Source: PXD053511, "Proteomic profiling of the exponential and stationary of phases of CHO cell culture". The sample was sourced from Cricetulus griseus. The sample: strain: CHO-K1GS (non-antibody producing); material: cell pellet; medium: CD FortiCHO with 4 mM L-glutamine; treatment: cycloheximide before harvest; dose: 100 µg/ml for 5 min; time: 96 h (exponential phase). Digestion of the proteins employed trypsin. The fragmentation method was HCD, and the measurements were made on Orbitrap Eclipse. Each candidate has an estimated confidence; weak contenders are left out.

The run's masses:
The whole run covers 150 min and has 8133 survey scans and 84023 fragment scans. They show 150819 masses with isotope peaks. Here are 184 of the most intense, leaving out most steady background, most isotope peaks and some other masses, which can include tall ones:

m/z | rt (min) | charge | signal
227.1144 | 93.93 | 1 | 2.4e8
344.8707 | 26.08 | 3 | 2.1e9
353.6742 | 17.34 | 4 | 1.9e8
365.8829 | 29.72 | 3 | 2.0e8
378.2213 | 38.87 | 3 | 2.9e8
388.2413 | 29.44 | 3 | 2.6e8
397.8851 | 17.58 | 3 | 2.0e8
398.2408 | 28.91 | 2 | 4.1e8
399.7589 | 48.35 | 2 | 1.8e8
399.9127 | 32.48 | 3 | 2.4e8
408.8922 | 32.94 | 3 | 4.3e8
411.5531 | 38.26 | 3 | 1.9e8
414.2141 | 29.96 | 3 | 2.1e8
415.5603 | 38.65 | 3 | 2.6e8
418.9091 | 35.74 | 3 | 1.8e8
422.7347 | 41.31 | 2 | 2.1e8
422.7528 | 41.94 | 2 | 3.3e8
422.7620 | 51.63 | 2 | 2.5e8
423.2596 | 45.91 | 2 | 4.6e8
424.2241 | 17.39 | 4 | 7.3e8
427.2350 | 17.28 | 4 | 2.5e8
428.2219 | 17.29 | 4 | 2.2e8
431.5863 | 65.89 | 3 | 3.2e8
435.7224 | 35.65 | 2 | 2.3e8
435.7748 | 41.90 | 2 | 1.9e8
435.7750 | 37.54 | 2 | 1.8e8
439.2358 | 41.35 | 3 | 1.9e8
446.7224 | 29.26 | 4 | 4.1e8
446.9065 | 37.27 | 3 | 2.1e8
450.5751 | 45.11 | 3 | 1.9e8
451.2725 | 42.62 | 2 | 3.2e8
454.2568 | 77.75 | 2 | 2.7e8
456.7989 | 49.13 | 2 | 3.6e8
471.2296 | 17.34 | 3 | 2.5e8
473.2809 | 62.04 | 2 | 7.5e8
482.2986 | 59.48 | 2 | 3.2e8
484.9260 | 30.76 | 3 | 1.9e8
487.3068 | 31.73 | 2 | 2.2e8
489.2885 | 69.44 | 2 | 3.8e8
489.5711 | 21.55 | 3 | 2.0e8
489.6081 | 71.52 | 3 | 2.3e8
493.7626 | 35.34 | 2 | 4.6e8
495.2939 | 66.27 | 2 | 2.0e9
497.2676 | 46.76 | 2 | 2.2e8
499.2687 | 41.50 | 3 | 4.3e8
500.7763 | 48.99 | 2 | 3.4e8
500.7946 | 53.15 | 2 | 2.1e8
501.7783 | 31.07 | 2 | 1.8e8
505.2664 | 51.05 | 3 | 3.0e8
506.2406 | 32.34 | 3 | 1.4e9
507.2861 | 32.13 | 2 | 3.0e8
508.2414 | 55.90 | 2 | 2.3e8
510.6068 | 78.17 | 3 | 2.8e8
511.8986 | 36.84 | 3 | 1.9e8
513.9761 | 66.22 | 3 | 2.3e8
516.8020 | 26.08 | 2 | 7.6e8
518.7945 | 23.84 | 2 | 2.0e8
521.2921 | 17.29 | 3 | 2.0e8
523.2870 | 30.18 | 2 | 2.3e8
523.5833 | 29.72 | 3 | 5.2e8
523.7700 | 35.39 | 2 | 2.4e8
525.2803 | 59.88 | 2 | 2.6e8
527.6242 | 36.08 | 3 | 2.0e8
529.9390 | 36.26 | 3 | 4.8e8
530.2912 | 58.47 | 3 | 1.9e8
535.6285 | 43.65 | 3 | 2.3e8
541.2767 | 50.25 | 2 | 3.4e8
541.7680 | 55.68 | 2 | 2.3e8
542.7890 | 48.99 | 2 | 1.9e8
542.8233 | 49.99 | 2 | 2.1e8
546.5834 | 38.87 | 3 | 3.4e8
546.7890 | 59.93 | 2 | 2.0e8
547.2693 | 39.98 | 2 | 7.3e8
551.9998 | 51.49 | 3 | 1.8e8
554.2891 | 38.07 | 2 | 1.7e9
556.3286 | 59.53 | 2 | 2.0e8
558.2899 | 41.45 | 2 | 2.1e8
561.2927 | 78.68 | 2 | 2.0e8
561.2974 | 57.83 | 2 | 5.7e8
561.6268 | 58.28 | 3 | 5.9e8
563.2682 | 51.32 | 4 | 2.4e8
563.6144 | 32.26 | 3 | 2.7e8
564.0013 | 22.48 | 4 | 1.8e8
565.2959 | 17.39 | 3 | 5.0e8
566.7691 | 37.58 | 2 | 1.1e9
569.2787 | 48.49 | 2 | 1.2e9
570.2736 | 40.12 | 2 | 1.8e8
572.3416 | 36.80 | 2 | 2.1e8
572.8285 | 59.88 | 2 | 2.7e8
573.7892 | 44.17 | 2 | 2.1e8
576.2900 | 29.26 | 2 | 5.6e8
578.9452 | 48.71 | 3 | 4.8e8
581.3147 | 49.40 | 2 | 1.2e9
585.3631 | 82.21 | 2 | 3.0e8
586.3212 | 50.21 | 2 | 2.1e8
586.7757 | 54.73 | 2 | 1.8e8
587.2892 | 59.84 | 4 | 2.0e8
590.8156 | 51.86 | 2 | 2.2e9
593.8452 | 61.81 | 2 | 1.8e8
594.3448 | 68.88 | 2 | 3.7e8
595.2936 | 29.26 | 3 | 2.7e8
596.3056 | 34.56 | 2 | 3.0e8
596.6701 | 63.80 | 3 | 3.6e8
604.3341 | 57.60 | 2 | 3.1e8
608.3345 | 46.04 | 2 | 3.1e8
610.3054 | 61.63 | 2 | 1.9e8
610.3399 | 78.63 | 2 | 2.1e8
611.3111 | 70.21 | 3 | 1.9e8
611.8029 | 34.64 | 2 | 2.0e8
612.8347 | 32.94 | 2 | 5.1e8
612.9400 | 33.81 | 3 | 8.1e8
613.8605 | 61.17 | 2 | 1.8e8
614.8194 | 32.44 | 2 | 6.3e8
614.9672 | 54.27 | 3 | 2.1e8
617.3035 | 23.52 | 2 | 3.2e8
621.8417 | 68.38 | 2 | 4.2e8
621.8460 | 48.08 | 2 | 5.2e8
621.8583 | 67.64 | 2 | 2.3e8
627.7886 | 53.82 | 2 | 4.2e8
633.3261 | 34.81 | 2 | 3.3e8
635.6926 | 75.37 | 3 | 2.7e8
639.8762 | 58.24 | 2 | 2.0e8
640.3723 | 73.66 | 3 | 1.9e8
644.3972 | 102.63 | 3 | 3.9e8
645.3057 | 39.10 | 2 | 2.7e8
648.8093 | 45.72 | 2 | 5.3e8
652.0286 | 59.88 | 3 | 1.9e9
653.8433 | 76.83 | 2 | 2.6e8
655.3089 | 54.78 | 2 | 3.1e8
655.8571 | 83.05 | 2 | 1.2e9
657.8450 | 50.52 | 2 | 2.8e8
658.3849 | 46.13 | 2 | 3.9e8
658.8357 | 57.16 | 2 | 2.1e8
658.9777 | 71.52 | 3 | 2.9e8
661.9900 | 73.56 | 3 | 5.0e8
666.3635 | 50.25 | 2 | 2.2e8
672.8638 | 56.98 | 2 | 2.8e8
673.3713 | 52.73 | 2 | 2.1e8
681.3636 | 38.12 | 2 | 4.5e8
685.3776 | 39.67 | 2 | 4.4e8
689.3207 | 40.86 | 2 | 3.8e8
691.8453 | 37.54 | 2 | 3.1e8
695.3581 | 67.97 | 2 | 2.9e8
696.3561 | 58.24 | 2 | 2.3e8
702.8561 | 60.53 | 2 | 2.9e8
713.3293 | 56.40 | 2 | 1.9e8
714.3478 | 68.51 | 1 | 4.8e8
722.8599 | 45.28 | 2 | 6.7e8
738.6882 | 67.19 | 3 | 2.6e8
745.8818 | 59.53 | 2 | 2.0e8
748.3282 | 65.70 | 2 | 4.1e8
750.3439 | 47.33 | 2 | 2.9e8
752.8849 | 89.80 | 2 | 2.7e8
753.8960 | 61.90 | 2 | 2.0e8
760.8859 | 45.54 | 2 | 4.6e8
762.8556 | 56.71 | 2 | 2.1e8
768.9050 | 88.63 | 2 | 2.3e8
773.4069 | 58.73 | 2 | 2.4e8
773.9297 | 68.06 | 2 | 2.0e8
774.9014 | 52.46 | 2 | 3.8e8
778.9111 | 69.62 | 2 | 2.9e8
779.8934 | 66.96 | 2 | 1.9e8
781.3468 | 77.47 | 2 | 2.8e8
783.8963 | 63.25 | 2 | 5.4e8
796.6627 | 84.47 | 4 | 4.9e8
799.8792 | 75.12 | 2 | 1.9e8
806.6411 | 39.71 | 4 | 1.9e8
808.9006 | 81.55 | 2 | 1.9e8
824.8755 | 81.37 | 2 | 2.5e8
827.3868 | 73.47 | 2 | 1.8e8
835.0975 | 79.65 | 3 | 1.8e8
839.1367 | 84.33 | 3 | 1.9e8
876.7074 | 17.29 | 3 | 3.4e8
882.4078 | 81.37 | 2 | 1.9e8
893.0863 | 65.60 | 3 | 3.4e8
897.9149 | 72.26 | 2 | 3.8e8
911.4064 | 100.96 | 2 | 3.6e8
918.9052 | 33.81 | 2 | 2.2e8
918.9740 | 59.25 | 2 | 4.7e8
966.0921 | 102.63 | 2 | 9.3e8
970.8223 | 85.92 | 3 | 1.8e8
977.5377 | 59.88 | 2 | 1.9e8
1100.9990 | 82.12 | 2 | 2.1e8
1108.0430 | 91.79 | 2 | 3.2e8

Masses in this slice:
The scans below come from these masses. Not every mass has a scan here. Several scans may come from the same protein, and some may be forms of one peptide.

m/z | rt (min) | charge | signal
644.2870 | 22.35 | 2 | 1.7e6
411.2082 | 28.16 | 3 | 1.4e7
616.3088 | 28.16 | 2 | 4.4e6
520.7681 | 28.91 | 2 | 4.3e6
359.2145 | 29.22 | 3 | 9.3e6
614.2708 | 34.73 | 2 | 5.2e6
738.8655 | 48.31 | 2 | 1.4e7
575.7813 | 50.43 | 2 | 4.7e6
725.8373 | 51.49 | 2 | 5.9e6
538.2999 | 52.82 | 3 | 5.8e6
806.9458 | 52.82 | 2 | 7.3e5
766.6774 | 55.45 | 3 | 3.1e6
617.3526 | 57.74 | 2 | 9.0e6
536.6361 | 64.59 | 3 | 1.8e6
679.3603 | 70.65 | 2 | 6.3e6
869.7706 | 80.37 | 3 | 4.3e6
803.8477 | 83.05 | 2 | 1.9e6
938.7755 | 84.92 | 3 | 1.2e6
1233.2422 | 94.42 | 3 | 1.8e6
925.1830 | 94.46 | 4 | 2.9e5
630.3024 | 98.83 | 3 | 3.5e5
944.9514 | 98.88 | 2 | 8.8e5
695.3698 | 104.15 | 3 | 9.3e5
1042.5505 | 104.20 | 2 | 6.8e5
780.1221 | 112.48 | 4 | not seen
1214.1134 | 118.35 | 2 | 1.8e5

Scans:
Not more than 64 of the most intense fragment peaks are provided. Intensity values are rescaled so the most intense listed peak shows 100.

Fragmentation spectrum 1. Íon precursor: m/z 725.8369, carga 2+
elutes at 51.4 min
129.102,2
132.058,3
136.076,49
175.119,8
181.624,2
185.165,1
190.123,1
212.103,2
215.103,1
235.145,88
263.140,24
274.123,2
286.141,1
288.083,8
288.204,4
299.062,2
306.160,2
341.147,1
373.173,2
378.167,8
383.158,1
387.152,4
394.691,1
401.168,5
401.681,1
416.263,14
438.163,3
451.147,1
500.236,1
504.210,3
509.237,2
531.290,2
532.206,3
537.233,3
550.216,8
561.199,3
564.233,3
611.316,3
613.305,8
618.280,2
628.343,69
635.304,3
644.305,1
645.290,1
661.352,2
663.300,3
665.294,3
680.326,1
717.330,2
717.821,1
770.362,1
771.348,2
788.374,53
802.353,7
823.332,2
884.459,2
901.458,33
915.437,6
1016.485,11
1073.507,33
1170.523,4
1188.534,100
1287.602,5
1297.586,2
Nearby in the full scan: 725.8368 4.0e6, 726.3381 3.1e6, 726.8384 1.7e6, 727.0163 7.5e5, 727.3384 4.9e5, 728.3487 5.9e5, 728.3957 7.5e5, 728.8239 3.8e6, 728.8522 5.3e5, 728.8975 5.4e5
Likeliest peptide: YVDGDLC(+57.02)PDQIR
Estimated confidence: near certain
What each peak is:
ion	m/z
y1	175.12
y2	288.20
y3	416.26
y4	531.29
y5	628.34
y6	788.37
y6^2	394.69
y7	901.46
y8	1016.49
y9	1073.51
y10	1188.53
y11	1287.60
y11^2	644.31
b2	263.14
b3	378.17
b5	550.22
b6	663.30
b7	823.33
y5-NH3	611.32
y6-H2O	770.36
y6-NH3	771.35
y8-NH3^2	500.24
y10-H2O	1170.52
y11-H2O^2	635.30
b5-H2O	532.21
b6-H2O	645.29
a2	235.15
p-NH3^2	717.33
internal-VD	215.10
internal-LC(+57.02)	274.12
internal-GDL	286.14
internal-DGD	288.08
internal-PDQ	341.15
internal-VDGD	387.15
internal-DGDL	401.17
imm. Y	136.08

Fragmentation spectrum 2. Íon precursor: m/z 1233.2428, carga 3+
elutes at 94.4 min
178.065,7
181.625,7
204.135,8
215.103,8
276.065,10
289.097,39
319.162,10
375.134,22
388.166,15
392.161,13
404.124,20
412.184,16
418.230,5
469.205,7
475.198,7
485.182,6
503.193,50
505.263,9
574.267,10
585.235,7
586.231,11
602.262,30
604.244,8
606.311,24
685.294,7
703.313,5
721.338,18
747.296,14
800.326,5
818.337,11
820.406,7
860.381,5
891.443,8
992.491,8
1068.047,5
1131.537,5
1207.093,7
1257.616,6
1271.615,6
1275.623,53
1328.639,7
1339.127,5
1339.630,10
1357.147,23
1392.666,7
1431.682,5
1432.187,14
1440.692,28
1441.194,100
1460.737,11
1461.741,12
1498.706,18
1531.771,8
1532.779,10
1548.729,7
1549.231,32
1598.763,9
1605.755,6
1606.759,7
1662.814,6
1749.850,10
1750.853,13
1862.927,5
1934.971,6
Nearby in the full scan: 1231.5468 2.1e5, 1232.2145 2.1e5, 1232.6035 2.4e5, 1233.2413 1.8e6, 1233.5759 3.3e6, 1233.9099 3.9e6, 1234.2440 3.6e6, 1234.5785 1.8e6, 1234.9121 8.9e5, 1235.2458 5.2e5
Likeliest peptide: VDC(+57.02)QVTDPAGNEYDLSALSMAGKPWTAVDTSVDGK
Estimated confidence: near certain
What each peak is:
ion	m/z
y2	204.14
y3	319.16
y4	418.23
y5	505.26
y6	606.31
y7	721.34
y8	820.41
y9	891.44
y10	992.49
y12	1275.62
y14	1460.74
y15	1531.77
y16	1662.81
y17	1749.85
y18	1862.93
y28^2	1440.69
y30^2	1548.73
b2	215.10
b3	375.13
b4	503.19
b5	602.26
b6	703.31
b7	818.34
y12-H2O	1257.62
y28-H2O^2	1431.68
y28-NH3^2	1432.19
b4-H2O	485.18
b5-NH3	585.24
b6-H2O	685.29
b7-H2O	800.33
a4	475.20
a5	574.27
internal-DC(+57.02)	276.07
internal-C(+57.02)Q	289.10
internal-C(+57.02)QV	388.17
internal-DC(+57.02)Q	404.12
internal-PAGNE	469.21
y14 M+1	1461.74
y15 M+1	1532.78
y17 M+1	1750.85

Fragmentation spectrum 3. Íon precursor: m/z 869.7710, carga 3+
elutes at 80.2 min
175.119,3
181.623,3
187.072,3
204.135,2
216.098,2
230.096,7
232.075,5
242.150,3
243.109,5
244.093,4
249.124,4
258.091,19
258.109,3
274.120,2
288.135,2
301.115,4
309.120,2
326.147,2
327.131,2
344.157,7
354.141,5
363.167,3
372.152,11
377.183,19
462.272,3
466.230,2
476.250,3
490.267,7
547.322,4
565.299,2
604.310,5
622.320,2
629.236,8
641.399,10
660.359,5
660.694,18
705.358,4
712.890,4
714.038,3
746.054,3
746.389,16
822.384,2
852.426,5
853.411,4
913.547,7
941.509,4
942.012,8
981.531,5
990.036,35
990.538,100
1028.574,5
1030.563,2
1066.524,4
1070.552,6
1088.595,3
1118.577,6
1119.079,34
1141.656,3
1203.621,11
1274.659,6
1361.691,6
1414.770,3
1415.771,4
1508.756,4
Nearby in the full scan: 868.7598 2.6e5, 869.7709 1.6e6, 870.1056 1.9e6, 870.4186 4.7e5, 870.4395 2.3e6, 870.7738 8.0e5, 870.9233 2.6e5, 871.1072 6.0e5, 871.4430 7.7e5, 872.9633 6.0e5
Likeliest peptide: AGGGEPC(+57.02)PPEAAVC(+57.02)LLDGSKPLNLGK
Estimated confidence: very likely
What each peak is:
ion	m/z
y2	204.14
y6	641.40
y9	913.55
y10	1028.57
y11	1141.66
y13	1414.77
y18^2	941.51
y19^2	990.04
y21^2	1118.58
b4	243.11
b5	372.15
b7	629.24
y19-NH3^2	981.53
b5-H2O	354.14
a5	344.16
internal-AAV	242.15
internal-GGE	244.09
internal-GGGE	301.12
internal-PPEAA	466.23
internal-PPEAAV	565.30
y18^2 M+1	942.01
y13 M+1	1415.77

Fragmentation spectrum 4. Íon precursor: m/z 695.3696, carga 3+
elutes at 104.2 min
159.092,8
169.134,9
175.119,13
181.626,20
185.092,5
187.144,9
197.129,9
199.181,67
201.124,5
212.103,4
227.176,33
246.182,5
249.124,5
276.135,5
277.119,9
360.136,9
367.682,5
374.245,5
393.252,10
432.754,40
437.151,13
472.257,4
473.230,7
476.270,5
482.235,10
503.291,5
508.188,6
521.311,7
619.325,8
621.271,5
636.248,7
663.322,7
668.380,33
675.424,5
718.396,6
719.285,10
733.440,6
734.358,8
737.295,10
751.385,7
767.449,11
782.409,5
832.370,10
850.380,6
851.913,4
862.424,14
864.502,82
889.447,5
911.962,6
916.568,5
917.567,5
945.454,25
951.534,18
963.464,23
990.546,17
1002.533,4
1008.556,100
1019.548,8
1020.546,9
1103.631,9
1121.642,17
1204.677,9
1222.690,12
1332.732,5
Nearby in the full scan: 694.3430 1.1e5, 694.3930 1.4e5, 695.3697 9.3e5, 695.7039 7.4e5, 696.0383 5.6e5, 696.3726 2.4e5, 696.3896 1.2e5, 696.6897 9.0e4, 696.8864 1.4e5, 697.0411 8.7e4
Likeliest peptide: IIFEC(+57.02)AQTLGSPVFQFVK
Estimated confidence: near certain
What each peak is:
ion	m/z
y2	246.18
y3	393.25
y3^2	197.13
y4	521.31
y5	668.38
y6	767.45
y7	864.50
y7^2	432.75
y8	951.53
y8^2	476.27
y9	1008.56
y10	1121.64
y11	1222.69
b2	227.18
b3	374.25
b4	503.29
b5	663.32
b6	734.36
b7	862.42
b8	963.46
y9-H2O	990.55
y10-H2O	1103.63
y11-H2O	1204.68
y12-H2O	1332.73
y14-H2O^2	782.41
b8-H2O	945.45
a2	199.18
internal-SP	185.09
internal-FE-CO	249.12
internal-FQ	276.14
internal-FE	277.12
internal-C(+57.02)AQ	360.14
internal-FEC(+57.02)	437.15
internal-PVFQ	472.26
internal-FEC(+57.02)A	508.19
internal-PVFQF	619.33
internal-PVFQFV	718.40

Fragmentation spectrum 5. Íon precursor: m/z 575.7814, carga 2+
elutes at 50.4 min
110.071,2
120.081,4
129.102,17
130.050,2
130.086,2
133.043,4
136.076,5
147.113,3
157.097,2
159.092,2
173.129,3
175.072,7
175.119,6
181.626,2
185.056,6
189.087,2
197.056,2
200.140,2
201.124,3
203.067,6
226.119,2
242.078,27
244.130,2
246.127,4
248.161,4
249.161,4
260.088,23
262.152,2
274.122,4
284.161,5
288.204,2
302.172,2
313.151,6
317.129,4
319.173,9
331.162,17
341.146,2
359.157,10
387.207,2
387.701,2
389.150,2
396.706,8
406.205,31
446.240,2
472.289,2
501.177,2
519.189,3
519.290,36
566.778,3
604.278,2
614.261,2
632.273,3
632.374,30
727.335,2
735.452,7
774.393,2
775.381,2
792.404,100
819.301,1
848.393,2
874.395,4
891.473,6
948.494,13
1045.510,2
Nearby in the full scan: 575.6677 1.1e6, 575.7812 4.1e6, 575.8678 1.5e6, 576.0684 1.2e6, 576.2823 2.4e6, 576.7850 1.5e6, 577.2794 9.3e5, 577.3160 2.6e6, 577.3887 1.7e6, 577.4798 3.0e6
Likeliest peptide: DSGVC(+57.02)LLSGSR
Estimated confidence: near certain
What each peak is:
ion	m/z
y1	175.12
y2	262.15
y3	319.17
y4	406.21
y5	519.29
y6	632.37
y7	792.40
y7^2	396.71
y8	891.47
y8^2	446.24
y9	948.49
b2	203.07
b3	260.09
b4	359.16
b5	519.19
b6	632.27
y7-H2O	774.39
y7-NH3	775.38
y7-H2O^2	387.70
b2-H2O	185.06
b3-H2O	242.08
b4-H2O	341.15
b5-H2O	501.18
b6-H2O	614.26
a2	175.07
a4	331.16
a6	604.28
p-H2O^2	566.78
internal-GV-CO	129.10
internal-GV	157.10
internal-LS-CO	173.13
internal-LS	201.12
internal-SGV-H2O	226.12
internal-SGV	244.13
internal-C(+57.02)L-CO	246.13
internal-C(+57.02)L	274.12
internal-GVC(+57.02)	317.13
internal-C(+57.02)LL	387.21
imm. C(cam)	133.04

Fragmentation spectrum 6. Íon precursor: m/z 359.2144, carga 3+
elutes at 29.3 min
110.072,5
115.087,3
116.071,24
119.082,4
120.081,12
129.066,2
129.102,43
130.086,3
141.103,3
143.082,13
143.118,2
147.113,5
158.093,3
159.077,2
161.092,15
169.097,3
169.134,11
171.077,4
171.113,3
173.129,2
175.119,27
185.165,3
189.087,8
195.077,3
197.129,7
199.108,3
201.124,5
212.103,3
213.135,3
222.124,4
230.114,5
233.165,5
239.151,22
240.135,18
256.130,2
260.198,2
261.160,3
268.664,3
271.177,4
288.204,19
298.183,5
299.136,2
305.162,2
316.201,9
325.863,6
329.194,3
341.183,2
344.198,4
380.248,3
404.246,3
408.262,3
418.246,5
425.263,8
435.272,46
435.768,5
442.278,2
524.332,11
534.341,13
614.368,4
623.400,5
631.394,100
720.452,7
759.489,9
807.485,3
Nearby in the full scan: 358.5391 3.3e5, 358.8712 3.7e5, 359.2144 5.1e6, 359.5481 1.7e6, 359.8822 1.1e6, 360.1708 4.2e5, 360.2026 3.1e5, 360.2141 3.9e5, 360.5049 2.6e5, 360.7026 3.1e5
Likeliest peptide: STQKPVFLR
Estimated confidence: near certain
What each peak is:
ion	m/z
y1	175.12
y2	288.20
y3	435.27
y4	534.34
y5	631.39
y5^2	316.20
y6	759.49
y6^2	380.25
b2	189.09
y1-NH3	158.09
y2-NH3	271.18
y3-NH3	418.25
y5-NH3	614.37
y7-NH3^2	435.77
b2-H2O	171.08
b3-H2O	299.14
a2	161.09
internal-PV-CO	169.13
internal-PV	197.13
internal-TQ-H2O	212.10
internal-TQ	230.11
internal-FL-CO	233.17
internal-FL	261.16
internal-PVF	344.20
imm. F	120.08
Another precursor seems to contribute: TPASPVVHIR, charge 3, m/z 359.55; its peaks: b2 199.11, y3 425.26, y4 524.33, y5 623.40, y6 720.45, y7 807.49

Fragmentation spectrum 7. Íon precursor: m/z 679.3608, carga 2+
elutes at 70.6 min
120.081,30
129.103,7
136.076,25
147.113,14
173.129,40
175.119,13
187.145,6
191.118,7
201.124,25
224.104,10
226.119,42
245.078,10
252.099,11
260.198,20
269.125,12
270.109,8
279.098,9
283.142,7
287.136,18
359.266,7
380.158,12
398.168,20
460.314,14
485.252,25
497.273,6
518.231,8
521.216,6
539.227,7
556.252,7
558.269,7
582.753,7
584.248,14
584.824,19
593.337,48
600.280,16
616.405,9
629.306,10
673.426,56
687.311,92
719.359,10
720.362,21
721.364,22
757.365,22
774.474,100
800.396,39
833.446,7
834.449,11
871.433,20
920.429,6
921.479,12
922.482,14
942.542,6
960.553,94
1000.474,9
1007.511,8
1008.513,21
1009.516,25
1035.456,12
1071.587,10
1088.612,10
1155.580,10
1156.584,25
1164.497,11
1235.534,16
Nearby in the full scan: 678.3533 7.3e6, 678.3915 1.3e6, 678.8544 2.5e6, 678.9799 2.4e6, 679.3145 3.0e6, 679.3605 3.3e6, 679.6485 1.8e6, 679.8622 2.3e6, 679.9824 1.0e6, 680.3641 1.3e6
Likeliest peptide: DGPQWTGGVTVLK
Estimated confidence: near certain
What each peak is:
ion	m/z
y1	147.11
y2	260.20
y3	359.27
y4	460.31
y6	616.41
y7	673.43
y8	774.47
y9	960.55
y10	1088.61
y11^2	593.34
b3	270.11
b4	398.17
b5	584.25
y1-H2O	129.10
y9-H2O	942.54
y10-NH3	1071.59
y11-NH3^2	584.82
b3-H2O	252.10
b4-H2O	380.16
a5	556.25
internal-GPQ	283.14
Another precursor seems to contribute: AFTHTAQYDEAISDYFR, charge 3, m/z 678.98; its peaks: y1 175.12, y3 485.25, b5 558.27, y4 600.28, b6 629.31, y5 687.31, b7 757.37, y6 800.40, y7 871.43, b8 920.43, y8 1000.47, b9 1035.46, b10 1164.50, b11 1235.53

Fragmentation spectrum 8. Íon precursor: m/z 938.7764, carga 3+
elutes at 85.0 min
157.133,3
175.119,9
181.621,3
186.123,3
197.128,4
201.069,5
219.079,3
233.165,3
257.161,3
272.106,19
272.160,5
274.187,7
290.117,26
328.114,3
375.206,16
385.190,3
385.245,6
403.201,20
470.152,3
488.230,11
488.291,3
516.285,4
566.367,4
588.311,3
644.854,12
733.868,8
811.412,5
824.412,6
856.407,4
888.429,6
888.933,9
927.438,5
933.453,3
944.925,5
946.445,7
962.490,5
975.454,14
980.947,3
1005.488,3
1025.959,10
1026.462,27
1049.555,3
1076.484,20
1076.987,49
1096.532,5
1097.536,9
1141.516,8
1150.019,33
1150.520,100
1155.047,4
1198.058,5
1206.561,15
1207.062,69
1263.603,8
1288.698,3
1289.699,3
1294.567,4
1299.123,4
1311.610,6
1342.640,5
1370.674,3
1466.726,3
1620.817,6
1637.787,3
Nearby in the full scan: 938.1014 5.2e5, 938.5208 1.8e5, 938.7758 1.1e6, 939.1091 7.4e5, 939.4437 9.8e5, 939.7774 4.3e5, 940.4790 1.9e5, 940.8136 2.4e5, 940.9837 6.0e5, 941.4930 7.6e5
Likeliest peptide: MSAIIFTC(+57.02)DENEDIGRPEVFSEVR
Estimated confidence: near certain
What each peak is:
ion	m/z
y1	175.12
y2	274.19
y8	962.49
y10^2	588.31
y11	1288.70
y11^2	644.85
y15^2	888.43
y17^2	1025.96
y18^2	1076.48
y19^2	1150.02
b2	219.08
b3	290.12
b4	403.20
b5	516.29
y2-NH3	257.16
b2-H2O	201.07
b3-H2O	272.11
b4-H2O	385.19
a4	375.21
a5	488.29
internal-SAI	272.16
internal-SAII	385.25
y15^2 M+1	888.93
y18^2 M+1	1076.99
y11 M+1	1289.70

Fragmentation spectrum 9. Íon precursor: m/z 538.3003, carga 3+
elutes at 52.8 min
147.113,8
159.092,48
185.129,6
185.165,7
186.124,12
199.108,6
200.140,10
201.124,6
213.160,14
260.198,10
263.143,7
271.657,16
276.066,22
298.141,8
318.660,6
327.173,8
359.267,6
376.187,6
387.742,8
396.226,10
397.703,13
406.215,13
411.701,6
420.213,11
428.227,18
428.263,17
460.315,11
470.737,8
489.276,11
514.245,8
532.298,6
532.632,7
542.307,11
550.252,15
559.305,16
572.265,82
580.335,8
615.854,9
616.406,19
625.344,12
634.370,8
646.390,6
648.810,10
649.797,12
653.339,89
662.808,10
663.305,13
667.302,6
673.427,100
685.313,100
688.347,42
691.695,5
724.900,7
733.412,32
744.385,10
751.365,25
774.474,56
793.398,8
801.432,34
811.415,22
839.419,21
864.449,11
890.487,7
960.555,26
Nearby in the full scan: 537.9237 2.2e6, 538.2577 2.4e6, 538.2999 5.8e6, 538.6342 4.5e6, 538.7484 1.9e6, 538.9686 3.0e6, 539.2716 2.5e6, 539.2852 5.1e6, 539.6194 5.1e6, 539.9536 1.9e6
Relative to scan 7, this peptide measures about 255.17 Da heavier. Recurring here: scan 7's y1, y2, y3, y4, y6, y7, y8 and y9. Moved by the same mass: scan 7's b4 to 653.34 (b6 here), b5 to 839.42 (b7 here).
Likeliest peptide: VRDGPQWTGGVTVLK
Estimated confidence: near certain
What each peak is:
ion	m/z
y1	147.11
y2	260.20
y3	359.27
y4	460.32
y6	616.41
y7	673.43
y8	774.47
y8^2	387.74
y9	960.56
b4	428.23
b5^2	263.14
b6	653.34
b6^2	327.17
b7	839.42
b7^2	420.21
b8^2	470.74
b6-NH3^2	318.66
b7-NH3^2	411.70
a6	625.34
p-H2O^3	532.30
internal-VL-CO	185.17
internal-VT	201.12
internal-VL	213.16
imm. W	159.09
p-H2O^3 M+1	532.63
Another precursor seems to contribute: DC(+57.02)IEMPGVR, charge 2, m/z 538.75; its peaks: b2 276.07, y4 428.26, y5 559.31, y6 688.35, y7 801.43

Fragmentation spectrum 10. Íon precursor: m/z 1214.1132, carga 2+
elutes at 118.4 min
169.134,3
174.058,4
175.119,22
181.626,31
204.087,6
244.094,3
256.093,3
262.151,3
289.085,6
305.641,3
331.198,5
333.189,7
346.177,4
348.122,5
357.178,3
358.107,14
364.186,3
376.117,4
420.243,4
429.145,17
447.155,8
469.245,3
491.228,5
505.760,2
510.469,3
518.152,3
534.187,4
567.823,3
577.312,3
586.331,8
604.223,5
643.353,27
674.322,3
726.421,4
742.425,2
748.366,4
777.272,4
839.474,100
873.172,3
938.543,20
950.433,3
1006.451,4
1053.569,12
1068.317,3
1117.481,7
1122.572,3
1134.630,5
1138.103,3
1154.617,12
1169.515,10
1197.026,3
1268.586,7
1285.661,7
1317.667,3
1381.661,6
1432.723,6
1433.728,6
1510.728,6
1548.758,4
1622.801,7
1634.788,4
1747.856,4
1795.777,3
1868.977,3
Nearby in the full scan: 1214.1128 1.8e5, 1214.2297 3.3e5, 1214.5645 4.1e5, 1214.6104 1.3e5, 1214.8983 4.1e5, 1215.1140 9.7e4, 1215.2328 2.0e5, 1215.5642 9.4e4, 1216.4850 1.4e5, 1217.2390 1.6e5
Likeliest peptide: LSYVDQVLQLVYEEGSLC(+57.02)PSK
Estimated confidence: very likely
What each peak is:
ion	m/z
y3	331.20
y4	491.23
y7	748.37
y9	1006.45
y10	1169.52
y11	1268.59
y12	1381.66
y14	1622.80
b3	364.19
y6-NH3	674.32
b3-H2O	346.18

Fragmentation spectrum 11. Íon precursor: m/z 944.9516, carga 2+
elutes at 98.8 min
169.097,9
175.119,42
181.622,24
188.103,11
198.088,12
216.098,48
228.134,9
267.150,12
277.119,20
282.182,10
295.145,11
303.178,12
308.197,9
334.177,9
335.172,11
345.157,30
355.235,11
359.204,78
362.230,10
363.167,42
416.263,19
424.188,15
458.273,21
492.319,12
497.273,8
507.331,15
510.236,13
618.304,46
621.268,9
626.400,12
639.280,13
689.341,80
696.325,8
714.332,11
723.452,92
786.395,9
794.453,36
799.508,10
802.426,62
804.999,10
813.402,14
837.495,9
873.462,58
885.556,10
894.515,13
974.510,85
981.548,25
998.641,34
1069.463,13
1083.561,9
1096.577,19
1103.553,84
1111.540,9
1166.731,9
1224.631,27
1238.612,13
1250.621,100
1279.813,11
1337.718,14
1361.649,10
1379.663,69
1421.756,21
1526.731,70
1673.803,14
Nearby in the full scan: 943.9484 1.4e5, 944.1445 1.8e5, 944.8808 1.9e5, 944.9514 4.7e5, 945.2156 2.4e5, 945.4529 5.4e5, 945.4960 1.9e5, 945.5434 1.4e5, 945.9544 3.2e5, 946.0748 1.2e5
Likeliest peptide: NTFFEFETALAC(+57.02)VPSR
Estimated confidence: near certain
What each peak is:
ion	m/z
y1	175.12
y3	359.20
y4	458.27
y5	618.30
y6	689.34
y7	802.43
y8	873.46
y9	974.51
y10	1103.55
y11	1250.62
y12	1379.66
y13	1526.73
y14	1673.80
b2	216.10
b3	363.17
b4	510.24
b5	639.28
y12-H2O	1361.65
b2-H2O	198.09
b3-H2O	345.16
b5-H2O	621.27
b9-H2O	1069.46
a2	188.10
a3	335.17
internal-FF-CO	267.15
internal-FE	277.12
internal-FF	295.15
internal-FFE	424.19

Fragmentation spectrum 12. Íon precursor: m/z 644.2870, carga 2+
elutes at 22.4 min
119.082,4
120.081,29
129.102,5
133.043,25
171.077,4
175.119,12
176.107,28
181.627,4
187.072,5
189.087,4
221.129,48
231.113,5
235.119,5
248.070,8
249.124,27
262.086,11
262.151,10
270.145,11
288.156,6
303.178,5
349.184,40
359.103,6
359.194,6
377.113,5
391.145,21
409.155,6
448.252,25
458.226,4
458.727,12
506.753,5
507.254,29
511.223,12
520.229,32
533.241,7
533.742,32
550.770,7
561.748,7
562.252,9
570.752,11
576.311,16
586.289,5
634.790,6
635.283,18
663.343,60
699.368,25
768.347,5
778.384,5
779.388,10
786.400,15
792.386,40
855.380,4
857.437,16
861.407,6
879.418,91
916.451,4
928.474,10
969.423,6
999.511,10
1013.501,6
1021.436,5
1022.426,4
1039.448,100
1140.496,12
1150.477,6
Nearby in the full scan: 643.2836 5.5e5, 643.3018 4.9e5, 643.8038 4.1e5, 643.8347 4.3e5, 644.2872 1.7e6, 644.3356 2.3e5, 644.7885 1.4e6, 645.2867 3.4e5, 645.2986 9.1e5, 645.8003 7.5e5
Likeliest peptide: FTC(+57.02)SESQVSSR
Estimated confidence: near certain
What each peak is:
ion	m/z
y1	175.12
y2	262.15
y3	349.18
y4	448.25
y5	576.31
y6	663.34
y7	792.39
y8	879.42
y9	1039.45
y9^2	520.23
y10	1140.50
y10^2	570.75
b2	249.12
b3	409.16
y8-H2O	861.41
y9-H2O	1021.44
y9-NH3	1022.43
y9-H2O^2	511.22
y10-H2O^2	561.75
b2-H2O	231.11
b3-H2O	391.15
a2	221.13
p-H2O^2	635.28
internal-C(+57.02)S	248.07
internal-TC(+57.02)	262.09
internal-C(+57.02)SE-H2O	359.10
internal-C(+57.02)SE	377.11
imm. F	120.08
imm. C(cam)	133.04
y10-H2O^2 M+1	562.25

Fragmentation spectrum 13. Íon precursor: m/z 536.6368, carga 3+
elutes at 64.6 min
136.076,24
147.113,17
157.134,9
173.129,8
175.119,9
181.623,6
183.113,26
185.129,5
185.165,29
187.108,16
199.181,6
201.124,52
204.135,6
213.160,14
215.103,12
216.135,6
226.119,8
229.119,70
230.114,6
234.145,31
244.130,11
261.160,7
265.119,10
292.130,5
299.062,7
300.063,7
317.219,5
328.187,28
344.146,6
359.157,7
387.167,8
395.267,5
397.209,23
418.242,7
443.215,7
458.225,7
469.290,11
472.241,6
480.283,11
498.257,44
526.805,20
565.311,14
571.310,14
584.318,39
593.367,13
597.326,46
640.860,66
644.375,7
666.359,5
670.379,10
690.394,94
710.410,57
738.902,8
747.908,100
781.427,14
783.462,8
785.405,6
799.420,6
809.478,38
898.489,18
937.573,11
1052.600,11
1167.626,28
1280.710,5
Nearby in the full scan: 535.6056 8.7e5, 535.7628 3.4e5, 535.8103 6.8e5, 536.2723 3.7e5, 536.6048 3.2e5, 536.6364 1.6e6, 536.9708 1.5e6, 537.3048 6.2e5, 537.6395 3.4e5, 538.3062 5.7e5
Likeliest peptide: LDVIDDKVIVTYSK
Estimated confidence: near certain
What each peak is:
ion	m/z
y1	147.11
y2	234.15
y3	397.21
y4	498.26
y5	597.33
y6	710.41
y7	809.48
y8	937.57
y8^2	469.29
y9	1052.60
y9^2	526.81
y10	1167.63
y10^2	584.32
y11	1280.71
y11^2	640.86
y12^2	690.39
y13^2	747.91
b2	229.12
b3	328.19
b7	799.42
b8	898.49
y2-H2O	216.14
y13-H2O^2	738.90
a2	201.12
internal-VI-CO	185.17
internal-DV-CO	187.11
internal-VI	213.16
internal-DV	215.10
internal-DK	244.13
internal-TY	265.12
internal-IDD	344.15
internal-DDK	359.16
internal-DVID	443.22
internal-DDKV	458.23
internal-IDDK	472.24
imm. Y	136.08

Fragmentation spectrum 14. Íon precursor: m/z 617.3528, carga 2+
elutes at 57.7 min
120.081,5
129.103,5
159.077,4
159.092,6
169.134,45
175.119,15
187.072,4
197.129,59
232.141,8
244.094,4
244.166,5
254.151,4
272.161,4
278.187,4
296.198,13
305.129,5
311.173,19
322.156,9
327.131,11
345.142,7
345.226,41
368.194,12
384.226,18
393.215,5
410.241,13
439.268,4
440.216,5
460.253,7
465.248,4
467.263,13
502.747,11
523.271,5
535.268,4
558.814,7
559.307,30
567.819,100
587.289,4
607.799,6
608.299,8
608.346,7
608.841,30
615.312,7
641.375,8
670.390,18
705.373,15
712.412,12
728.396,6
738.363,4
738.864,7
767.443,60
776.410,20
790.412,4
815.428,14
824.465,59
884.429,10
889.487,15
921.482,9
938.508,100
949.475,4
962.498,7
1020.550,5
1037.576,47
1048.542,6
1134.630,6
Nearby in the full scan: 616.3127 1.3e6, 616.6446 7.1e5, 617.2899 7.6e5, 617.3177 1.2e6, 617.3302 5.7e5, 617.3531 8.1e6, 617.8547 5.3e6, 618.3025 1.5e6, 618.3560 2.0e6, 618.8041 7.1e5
Likeliest peptide: VPVNGPPIDIGR
Estimated confidence: near certain
What each peak is:
ion	m/z
y1	175.12
y2	232.14
y3	345.23
y4	460.25
y6	670.39
y7	767.44
y7^2	384.23
y8	824.47
y9	938.51
y10	1037.58
y11	1134.63
y11^2	567.82
b2	197.13
b3	296.20
b4	410.24
b5	467.26
b9	889.49
y9-NH3	921.48
y10-NH3	1020.55
y11-H2O^2	558.81
y11-NH3^2	559.31
b3-H2O	278.19
b4-NH3	393.22
a2	169.13
a5	439.27
p-H2O^2	608.35
p-NH3^2	608.84
internal-PVN	311.17
internal-PVNG	368.19
internal-PVNGP	465.25
Another precursor seems to contribute: LGTFSLDAANPK, charge 2, m/z 617.33; its peaks: y2 244.17, b3 272.16, y6 615.31, y7 728.40, y8 815.43, y9 962.50

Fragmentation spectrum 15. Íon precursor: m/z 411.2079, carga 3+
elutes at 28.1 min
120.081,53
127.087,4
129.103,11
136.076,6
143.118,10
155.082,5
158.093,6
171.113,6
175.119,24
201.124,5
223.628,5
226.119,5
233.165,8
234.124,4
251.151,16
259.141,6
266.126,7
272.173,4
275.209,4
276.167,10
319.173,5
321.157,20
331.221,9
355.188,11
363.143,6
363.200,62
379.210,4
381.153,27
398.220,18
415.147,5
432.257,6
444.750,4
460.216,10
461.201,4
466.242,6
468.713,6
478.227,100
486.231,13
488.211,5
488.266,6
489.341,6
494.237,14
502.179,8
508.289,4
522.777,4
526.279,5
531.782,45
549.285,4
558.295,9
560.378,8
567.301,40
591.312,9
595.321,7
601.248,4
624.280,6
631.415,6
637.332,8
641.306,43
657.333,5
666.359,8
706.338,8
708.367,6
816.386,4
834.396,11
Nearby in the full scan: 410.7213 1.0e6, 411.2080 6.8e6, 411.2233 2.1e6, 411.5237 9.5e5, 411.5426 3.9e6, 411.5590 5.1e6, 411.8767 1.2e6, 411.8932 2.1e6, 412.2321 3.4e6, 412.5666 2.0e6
Likeliest peptide: FLHQDIDSTR
Estimated confidence: near certain
What each peak is:
ion	m/z
y1	175.12
y2	276.17
y3	363.20
y4	478.23
y5	591.31
y6	706.34
y7	834.40
y8^2	486.23
b3	398.22
b4	526.28
b5	641.31
b5^2	321.16
y1-NH3	158.09
y2-NH3	259.14
y4-H2O	460.22
y4-NH3	461.20
y7-H2O	816.39
b5-NH3	624.28
a2	233.17
internal-LH	251.15
internal-HQ	266.13
internal-LHQ	379.21
internal-HQD	381.15
internal-LHQD	494.24
imm. F	120.08
Another precursor seems to contribute: SPDSDVAATLKK, charge 3, m/z 411.22; its peaks: y2 275.21, y4 489.34, b5 502.18, y5 560.38, b6 601.25, y6 631.42

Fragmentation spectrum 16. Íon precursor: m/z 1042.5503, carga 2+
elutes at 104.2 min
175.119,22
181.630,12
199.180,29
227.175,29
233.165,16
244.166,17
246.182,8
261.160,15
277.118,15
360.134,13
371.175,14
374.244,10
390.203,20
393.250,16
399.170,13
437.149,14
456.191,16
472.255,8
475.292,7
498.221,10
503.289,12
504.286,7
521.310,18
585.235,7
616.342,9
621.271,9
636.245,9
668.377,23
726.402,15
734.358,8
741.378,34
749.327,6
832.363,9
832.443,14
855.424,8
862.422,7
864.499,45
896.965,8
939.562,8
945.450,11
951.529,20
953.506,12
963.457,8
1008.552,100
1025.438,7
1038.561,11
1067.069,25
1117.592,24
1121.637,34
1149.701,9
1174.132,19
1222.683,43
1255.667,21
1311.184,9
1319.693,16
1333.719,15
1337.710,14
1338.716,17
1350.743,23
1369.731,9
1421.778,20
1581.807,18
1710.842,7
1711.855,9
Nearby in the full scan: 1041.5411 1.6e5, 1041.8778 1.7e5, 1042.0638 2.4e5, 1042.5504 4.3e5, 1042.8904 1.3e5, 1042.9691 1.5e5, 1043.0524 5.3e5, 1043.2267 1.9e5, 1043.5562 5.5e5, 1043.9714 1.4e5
The same neutral mass as scan 4, in a different charge state and at about the same time. The peaks in common include scan 4's y3, y4, y5, y7, y8, y9, y10 and y11.
Likeliest peptide: IIFEC(+57.02)AQTLGSPVFQFVK
Estimated confidence: near certain
What each peak is:
ion	m/z
y2	246.18
y3	393.25
y4	521.31
y5	668.38
y7	864.50
y8	951.53
y9	1008.55
y10	1121.64
y11	1222.68
y12	1350.74
y13	1421.78
y14	1581.81
y15	1710.84
b2	227.18
b3	374.24
b4	503.29
b6	734.36
b8	963.46
y4-NH3	504.29
y12-NH3	1333.72
b8-H2O	945.45
a2	199.18
a4	475.29
internal-IF-CO	233.17
internal-IF	261.16
internal-FE	277.12
internal-C(+57.02)AQ	360.13
internal-IFE	390.20
internal-FEC(+57.02)	437.15
internal-PVFQ	472.26
y15 M+1	1711.86

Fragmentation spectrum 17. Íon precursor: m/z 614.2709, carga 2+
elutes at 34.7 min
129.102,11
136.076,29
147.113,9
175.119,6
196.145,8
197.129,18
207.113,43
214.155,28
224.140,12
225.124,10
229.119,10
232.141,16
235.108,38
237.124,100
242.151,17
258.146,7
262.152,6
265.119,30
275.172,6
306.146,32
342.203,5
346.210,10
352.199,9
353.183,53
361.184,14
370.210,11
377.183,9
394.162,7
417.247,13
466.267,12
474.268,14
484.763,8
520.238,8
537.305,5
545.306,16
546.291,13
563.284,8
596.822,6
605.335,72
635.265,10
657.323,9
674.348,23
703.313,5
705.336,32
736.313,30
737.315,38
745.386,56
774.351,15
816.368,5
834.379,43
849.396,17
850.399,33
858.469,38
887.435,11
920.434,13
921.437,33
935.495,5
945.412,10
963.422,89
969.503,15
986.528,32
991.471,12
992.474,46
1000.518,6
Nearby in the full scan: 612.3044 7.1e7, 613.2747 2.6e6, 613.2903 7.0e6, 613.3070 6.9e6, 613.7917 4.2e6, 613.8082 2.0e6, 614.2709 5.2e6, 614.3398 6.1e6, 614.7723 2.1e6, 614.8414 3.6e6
Likeliest peptide: TYEEC(+57.02)ALEGR
Estimated confidence: near certain
What each peak is:
ion	m/z
y1	175.12
y2	232.14
y3	361.18
y4	474.27
y5	545.31
y6	705.34
y7	834.38
y8	963.42
b2	265.12
b3	394.16
y7-H2O	816.37
y8-H2O	945.41
a2	237.12
imm. Y	136.08
Another precursor seems to contribute: QLQLAQEAAQK, charge 2, m/z 614.34; its peaks: y1 147.11, b2 242.15, y2 275.17, y3 346.21, b3 370.21, y4 417.25, y5 546.29, y6 674.35, y7 745.39, y8 858.47, y9 986.53

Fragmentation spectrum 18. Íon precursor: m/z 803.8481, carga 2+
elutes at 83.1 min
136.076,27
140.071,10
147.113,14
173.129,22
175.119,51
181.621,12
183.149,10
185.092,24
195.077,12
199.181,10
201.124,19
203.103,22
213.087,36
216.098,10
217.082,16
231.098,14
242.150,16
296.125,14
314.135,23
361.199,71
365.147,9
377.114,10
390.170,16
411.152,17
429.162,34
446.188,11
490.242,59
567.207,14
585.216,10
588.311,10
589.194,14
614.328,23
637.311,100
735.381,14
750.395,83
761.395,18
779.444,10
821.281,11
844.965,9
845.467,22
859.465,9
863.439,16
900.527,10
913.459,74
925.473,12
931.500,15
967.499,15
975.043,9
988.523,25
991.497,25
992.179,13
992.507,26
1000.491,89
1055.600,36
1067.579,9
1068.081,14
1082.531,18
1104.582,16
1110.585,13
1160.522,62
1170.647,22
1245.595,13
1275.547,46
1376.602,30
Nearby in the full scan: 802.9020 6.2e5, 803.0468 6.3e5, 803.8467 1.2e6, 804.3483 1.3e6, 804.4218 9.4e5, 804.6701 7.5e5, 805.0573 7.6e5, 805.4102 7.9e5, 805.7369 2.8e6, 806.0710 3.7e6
Likeliest peptide: ETTDC(+57.02)SYLFEWR
Estimated confidence: near certain
What each peak is:
ion	m/z
y1	175.12
y2	361.20
y3	490.24
y4	637.31
y5	750.40
y6	913.46
y7	1000.49
y8	1160.52
y9	1275.55
y10	1376.60
b2	231.10
b2-H2O	213.09
b3-H2O	314.14
b4-H2O	429.16
b5-H2O	589.19
a2	203.10
internal-TD	217.08
internal-TDC(+57.02)	377.11
imm. Y	136.08

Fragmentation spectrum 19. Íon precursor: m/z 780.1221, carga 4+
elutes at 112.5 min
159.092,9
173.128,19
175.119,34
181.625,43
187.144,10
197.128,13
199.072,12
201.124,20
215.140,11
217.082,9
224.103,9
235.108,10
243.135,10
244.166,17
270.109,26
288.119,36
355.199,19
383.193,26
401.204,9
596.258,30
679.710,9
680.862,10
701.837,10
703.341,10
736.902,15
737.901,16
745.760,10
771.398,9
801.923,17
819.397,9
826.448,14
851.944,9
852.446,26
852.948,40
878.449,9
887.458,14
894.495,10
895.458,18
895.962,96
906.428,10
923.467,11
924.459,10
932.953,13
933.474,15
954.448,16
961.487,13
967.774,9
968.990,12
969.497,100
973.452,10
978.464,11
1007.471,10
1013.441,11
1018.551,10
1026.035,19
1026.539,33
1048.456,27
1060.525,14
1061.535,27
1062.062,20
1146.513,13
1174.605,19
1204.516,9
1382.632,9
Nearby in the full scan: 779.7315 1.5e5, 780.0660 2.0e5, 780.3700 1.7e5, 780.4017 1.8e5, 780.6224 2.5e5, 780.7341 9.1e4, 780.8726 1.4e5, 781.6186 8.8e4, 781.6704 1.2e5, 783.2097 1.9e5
Likeliest peptide: VTGPPIFNPVANEVYLNFESSTPC(+57.02)LADK plus a calcium ion in place of two protons (+37.947 Da), site not determined
Estimated confidence: toss-up
What each peak is:
ion	m/z
y6	703.34
y9	978.46
y18^2	1048.46
y20^2	1146.51
b2	201.12
b4	355.20
b8	826.45
a2	173.13

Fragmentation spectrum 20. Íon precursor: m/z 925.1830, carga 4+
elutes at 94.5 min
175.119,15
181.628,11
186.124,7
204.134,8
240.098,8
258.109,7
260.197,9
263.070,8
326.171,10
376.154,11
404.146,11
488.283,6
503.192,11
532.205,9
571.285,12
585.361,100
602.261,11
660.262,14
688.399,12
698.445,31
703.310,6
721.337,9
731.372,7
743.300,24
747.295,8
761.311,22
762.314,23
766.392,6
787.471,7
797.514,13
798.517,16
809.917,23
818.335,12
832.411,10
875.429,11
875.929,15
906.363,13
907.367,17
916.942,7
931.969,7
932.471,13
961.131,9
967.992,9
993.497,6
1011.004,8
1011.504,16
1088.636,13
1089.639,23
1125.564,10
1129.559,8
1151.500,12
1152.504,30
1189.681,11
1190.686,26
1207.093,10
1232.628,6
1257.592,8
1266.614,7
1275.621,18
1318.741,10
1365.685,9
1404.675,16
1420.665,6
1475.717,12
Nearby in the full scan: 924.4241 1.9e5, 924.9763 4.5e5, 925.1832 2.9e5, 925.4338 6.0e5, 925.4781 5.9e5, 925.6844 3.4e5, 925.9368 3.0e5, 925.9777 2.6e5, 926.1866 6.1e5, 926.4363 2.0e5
Same neutral mass as scan 2, in a different charge state and at about the same time. Recurring here: that scan's b4, b5, b6, b7, y2, y7 and y12.
Likeliest peptide: VDC(+57.02)QVTDPAGNEYDLSALSMAGKPWTAVDTSVDGK
Estimated confidence: very likely
What each peak is:
ion	m/z
y2	204.13
y7	721.34
y12	1275.62
y15^2	766.39
y17^2	875.43
y18^2	931.97
y20^2	1011.00
b4	503.19
b5	602.26
b6	703.31
b7	818.34
y2-H2O	186.12
y17^2 M+1	875.93
y18^2 M+1	932.47
y20^2 M+1	1011.50
Another precursor seems to contribute: M(+15.99)DLAGDSDGWVSLAELR, charge 2, m/z 925.94; its peaks: y1 175.12, b2 263.07, b3 376.15, y4 488.28, y6 688.40, y7 787.47, y11 1232.63, y13 1404.68, y14 1475.72

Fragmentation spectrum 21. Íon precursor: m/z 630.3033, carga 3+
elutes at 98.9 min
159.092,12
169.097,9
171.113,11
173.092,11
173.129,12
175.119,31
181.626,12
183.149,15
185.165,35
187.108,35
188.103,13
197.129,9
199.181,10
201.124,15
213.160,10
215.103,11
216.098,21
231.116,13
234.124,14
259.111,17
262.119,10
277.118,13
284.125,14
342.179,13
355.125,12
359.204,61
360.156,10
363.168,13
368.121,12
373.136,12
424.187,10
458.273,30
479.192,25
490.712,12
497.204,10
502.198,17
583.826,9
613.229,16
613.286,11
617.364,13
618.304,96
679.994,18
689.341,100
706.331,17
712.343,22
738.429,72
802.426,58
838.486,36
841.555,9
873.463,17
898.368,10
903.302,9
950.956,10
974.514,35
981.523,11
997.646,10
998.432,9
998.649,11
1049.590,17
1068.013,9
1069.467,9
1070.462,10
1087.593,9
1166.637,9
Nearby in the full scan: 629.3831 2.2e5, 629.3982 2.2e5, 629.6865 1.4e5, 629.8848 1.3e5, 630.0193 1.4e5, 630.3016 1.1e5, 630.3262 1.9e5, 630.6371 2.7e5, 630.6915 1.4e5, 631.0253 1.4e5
The same neutral mass as scan 11, at another charge and at about the same time. Shared peaks include scan 11's y1, y3, y4, y5, y6, y7, y8 and y9.
Likeliest peptide: NTFFEFETALAC(+57.02)VPSR
Estimated confidence: near certain
What each peak is:
ion	m/z
y1	175.12
y3	359.20
y4	458.27
y5	618.30
y6	689.34
y7	802.43
y8	873.46
y9	974.51
b2	216.10
b3	363.17
y3-NH3	342.18
b7-NH3	898.37
b8-H2O	998.43
b9-H2O	1069.47
a2	188.10
internal-TA	173.09
internal-VP	197.13
internal-FE	277.12
internal-FFE	424.19
b9-H2O M+1	1070.46

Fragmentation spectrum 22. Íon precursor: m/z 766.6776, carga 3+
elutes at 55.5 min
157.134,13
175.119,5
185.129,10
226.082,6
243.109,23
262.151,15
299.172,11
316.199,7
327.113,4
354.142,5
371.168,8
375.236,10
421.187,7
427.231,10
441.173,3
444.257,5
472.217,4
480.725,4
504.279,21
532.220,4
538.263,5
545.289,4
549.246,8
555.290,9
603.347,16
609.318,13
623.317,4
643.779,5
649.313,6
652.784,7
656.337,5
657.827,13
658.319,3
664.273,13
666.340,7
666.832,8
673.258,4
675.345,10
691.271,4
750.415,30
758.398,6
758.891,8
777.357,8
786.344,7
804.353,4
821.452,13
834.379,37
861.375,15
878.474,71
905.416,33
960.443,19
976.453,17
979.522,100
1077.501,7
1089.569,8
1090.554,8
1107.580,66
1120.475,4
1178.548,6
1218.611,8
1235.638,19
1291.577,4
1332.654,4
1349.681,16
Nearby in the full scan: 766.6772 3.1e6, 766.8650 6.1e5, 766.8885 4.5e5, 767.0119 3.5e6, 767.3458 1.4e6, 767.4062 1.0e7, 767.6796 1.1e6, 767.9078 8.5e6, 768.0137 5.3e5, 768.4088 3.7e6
Likeliest peptide: DSHTYSIGVC(+57.02)TTAAGLDQGGC(+57.02)K
Estimated confidence: near certain
What each peak is:
ion	m/z
y4	421.19
y5	549.25
y6	664.27
y7	777.36
y8	834.38
y9	905.42
y10	976.45
y11	1077.50
y12	1178.55
b4	441.17
b6	691.27
b7	804.35
b8	861.38
b9	960.44
b9^2	480.73
b10	1120.48
y5-NH3	532.22
b6-H2O	673.26
b7-H2O	786.34
b12-H2O^2	652.78
internal-QGG	243.11
Another precursor seems to contribute: AINQQTGAFVEISR, charge 2, m/z 767.41; its peaks: y1 175.12, b2 185.13, y2 262.15, b3 299.17, y3 375.24, b4 427.23, y4 504.28, b5 555.29, y5 603.35, b6 656.34, y6 750.42, y7 821.45, y8 878.47, y9 979.52, y10 1107.58, y11 1235.64, y12 1349.68

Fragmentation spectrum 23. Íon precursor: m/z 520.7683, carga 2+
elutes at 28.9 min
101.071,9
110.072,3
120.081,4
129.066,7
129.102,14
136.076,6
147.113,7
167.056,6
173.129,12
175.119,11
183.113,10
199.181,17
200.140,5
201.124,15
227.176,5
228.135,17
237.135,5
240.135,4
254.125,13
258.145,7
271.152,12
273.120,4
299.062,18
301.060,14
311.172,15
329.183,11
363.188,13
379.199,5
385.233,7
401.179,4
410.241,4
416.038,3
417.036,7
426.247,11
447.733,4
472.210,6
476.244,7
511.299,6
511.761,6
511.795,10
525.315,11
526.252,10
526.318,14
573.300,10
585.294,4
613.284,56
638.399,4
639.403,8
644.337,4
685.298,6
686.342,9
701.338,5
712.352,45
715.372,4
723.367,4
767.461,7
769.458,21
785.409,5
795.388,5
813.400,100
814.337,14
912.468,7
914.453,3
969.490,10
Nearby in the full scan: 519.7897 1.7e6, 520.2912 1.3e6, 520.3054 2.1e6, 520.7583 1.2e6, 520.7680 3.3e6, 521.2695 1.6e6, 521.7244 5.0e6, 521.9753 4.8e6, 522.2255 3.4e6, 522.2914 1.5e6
Likeliest peptide: AGVTVSYSEK
Estimated confidence: near certain
What each peak is:
ion	m/z
y1	147.11
y3	363.19
y4	526.25
y5	613.28
y6	712.35
y7	813.40
y8	912.47
y9	969.49
b2	129.07
b3	228.14
b4	329.18
y1-H2O	129.10
y2-H2O	258.15
y7-H2O	795.39
y8-H2O^2	447.73
y9-H2O^2	476.24
b4-H2O	311.17
b5-H2O	410.24
a2	101.07
a3	200.14
p-H2O^2	511.76
internal-VT-CO	173.13
internal-VT-H2O	183.11
internal-VT	201.12
imm. Y	136.08
Another precursor seems to contribute: VHIQGSQAESQEVTIC(+57.02)HR, charge 4, m/z 520.51; its peaks: y1 175.12, b2 237.14, y3 472.21, y4 585.29, y5 686.34, y6 785.41, y7 914.45

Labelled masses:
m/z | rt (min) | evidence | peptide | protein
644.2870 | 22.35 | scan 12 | FTC(+57.02)SESQVSSR | Igf2r
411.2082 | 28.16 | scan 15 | FLHQDIDSTR | Igf2r
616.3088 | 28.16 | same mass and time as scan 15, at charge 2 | FLHQDIDSTR | Igf2r
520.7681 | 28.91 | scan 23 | AGVTVSYSEK | Igf2r
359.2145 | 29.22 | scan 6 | STQKPVFLR | Igf2r
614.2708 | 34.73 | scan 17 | TYEEC(+57.02)ALEGR | Igf2r
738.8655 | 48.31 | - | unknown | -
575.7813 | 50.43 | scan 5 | DSGVC(+57.02)LLSGSR | Igf2r
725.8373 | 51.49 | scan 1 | YVDGDLC(+57.02)PDQIR | Igf2r
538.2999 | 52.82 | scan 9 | VRDGPQWTGGVTVLK | Igf2r
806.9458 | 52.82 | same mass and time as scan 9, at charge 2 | VRDGPQWTGGVTVLK | Igf2r
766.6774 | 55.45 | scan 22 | DSHTYSIGVC(+57.02)TTAAGLDQGGC(+57.02)K | Igf2r
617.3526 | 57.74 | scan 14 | VPVNGPPIDIGR | Igf2r
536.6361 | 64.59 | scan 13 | LDVIDDKVIVTYSK | Igf2r
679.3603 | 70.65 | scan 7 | DGPQWTGGVTVLK | Igf2r
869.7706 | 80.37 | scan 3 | AGGGEPC(+57.02)PPEAAVC(+57.02)LLDGSKPLNLGK | Igf2r
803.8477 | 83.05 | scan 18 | ETTDC(+57.02)SYLFEWR | Igf2r
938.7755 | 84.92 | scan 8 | MSAIIFTC(+57.02)DENEDIGRPEVFSEVR | Igf2r
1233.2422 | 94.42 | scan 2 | VDC(+57.02)QVTDPAGNEYDLSALSMAGKPWTAVDTSVDGK | Igf2r
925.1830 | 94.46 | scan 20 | VDC(+57.02)QVTDPAGNEYDLSALSMAGKPWTAVDTSVDGK | Igf2r
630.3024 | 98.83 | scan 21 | NTFFEFETALAC(+57.02)VPSR | Igf2r
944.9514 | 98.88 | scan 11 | NTFFEFETALAC(+57.02)VPSR | Igf2r
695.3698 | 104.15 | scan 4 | IIFEC(+57.02)AQTLGSPVFQFVK | Igf2r
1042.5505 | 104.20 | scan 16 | IIFEC(+57.02)AQTLGSPVFQFVK | Igf2r
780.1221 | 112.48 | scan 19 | VTGPPIFNPVANEVYLNFESSTPC(+57.02)LADK with a calcium ion in place of two protons (+37.947 Da); the site is not settled (only a guess) | Igf2r, if the peptide is right
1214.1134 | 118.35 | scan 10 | LSYVDQVLQLVYEEGSLC(+57.02)PSK | Igf2r

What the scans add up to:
- Scans 1, 2, 3, 4, 5, 6, 7, 8, 9, 10, 11, 12, 13, 14, 15, 16, 17, 18, 20, 21, 22 and 23: 19 peptides of Cation-independent mannose-6-phosphate receptor (Igf2r, A0A8C2MX50). These scans cover residues 1051-1060, 1064-1114, 1186-1203, 1336-1356, 1415-1467, 1475-1485, 1537-1546, 1582-1602, 1716-1727, 1831-1863, 1914-1923, 1951-1974 and 2066-2079 of its 2491 residues. Scan 19 may belong here too.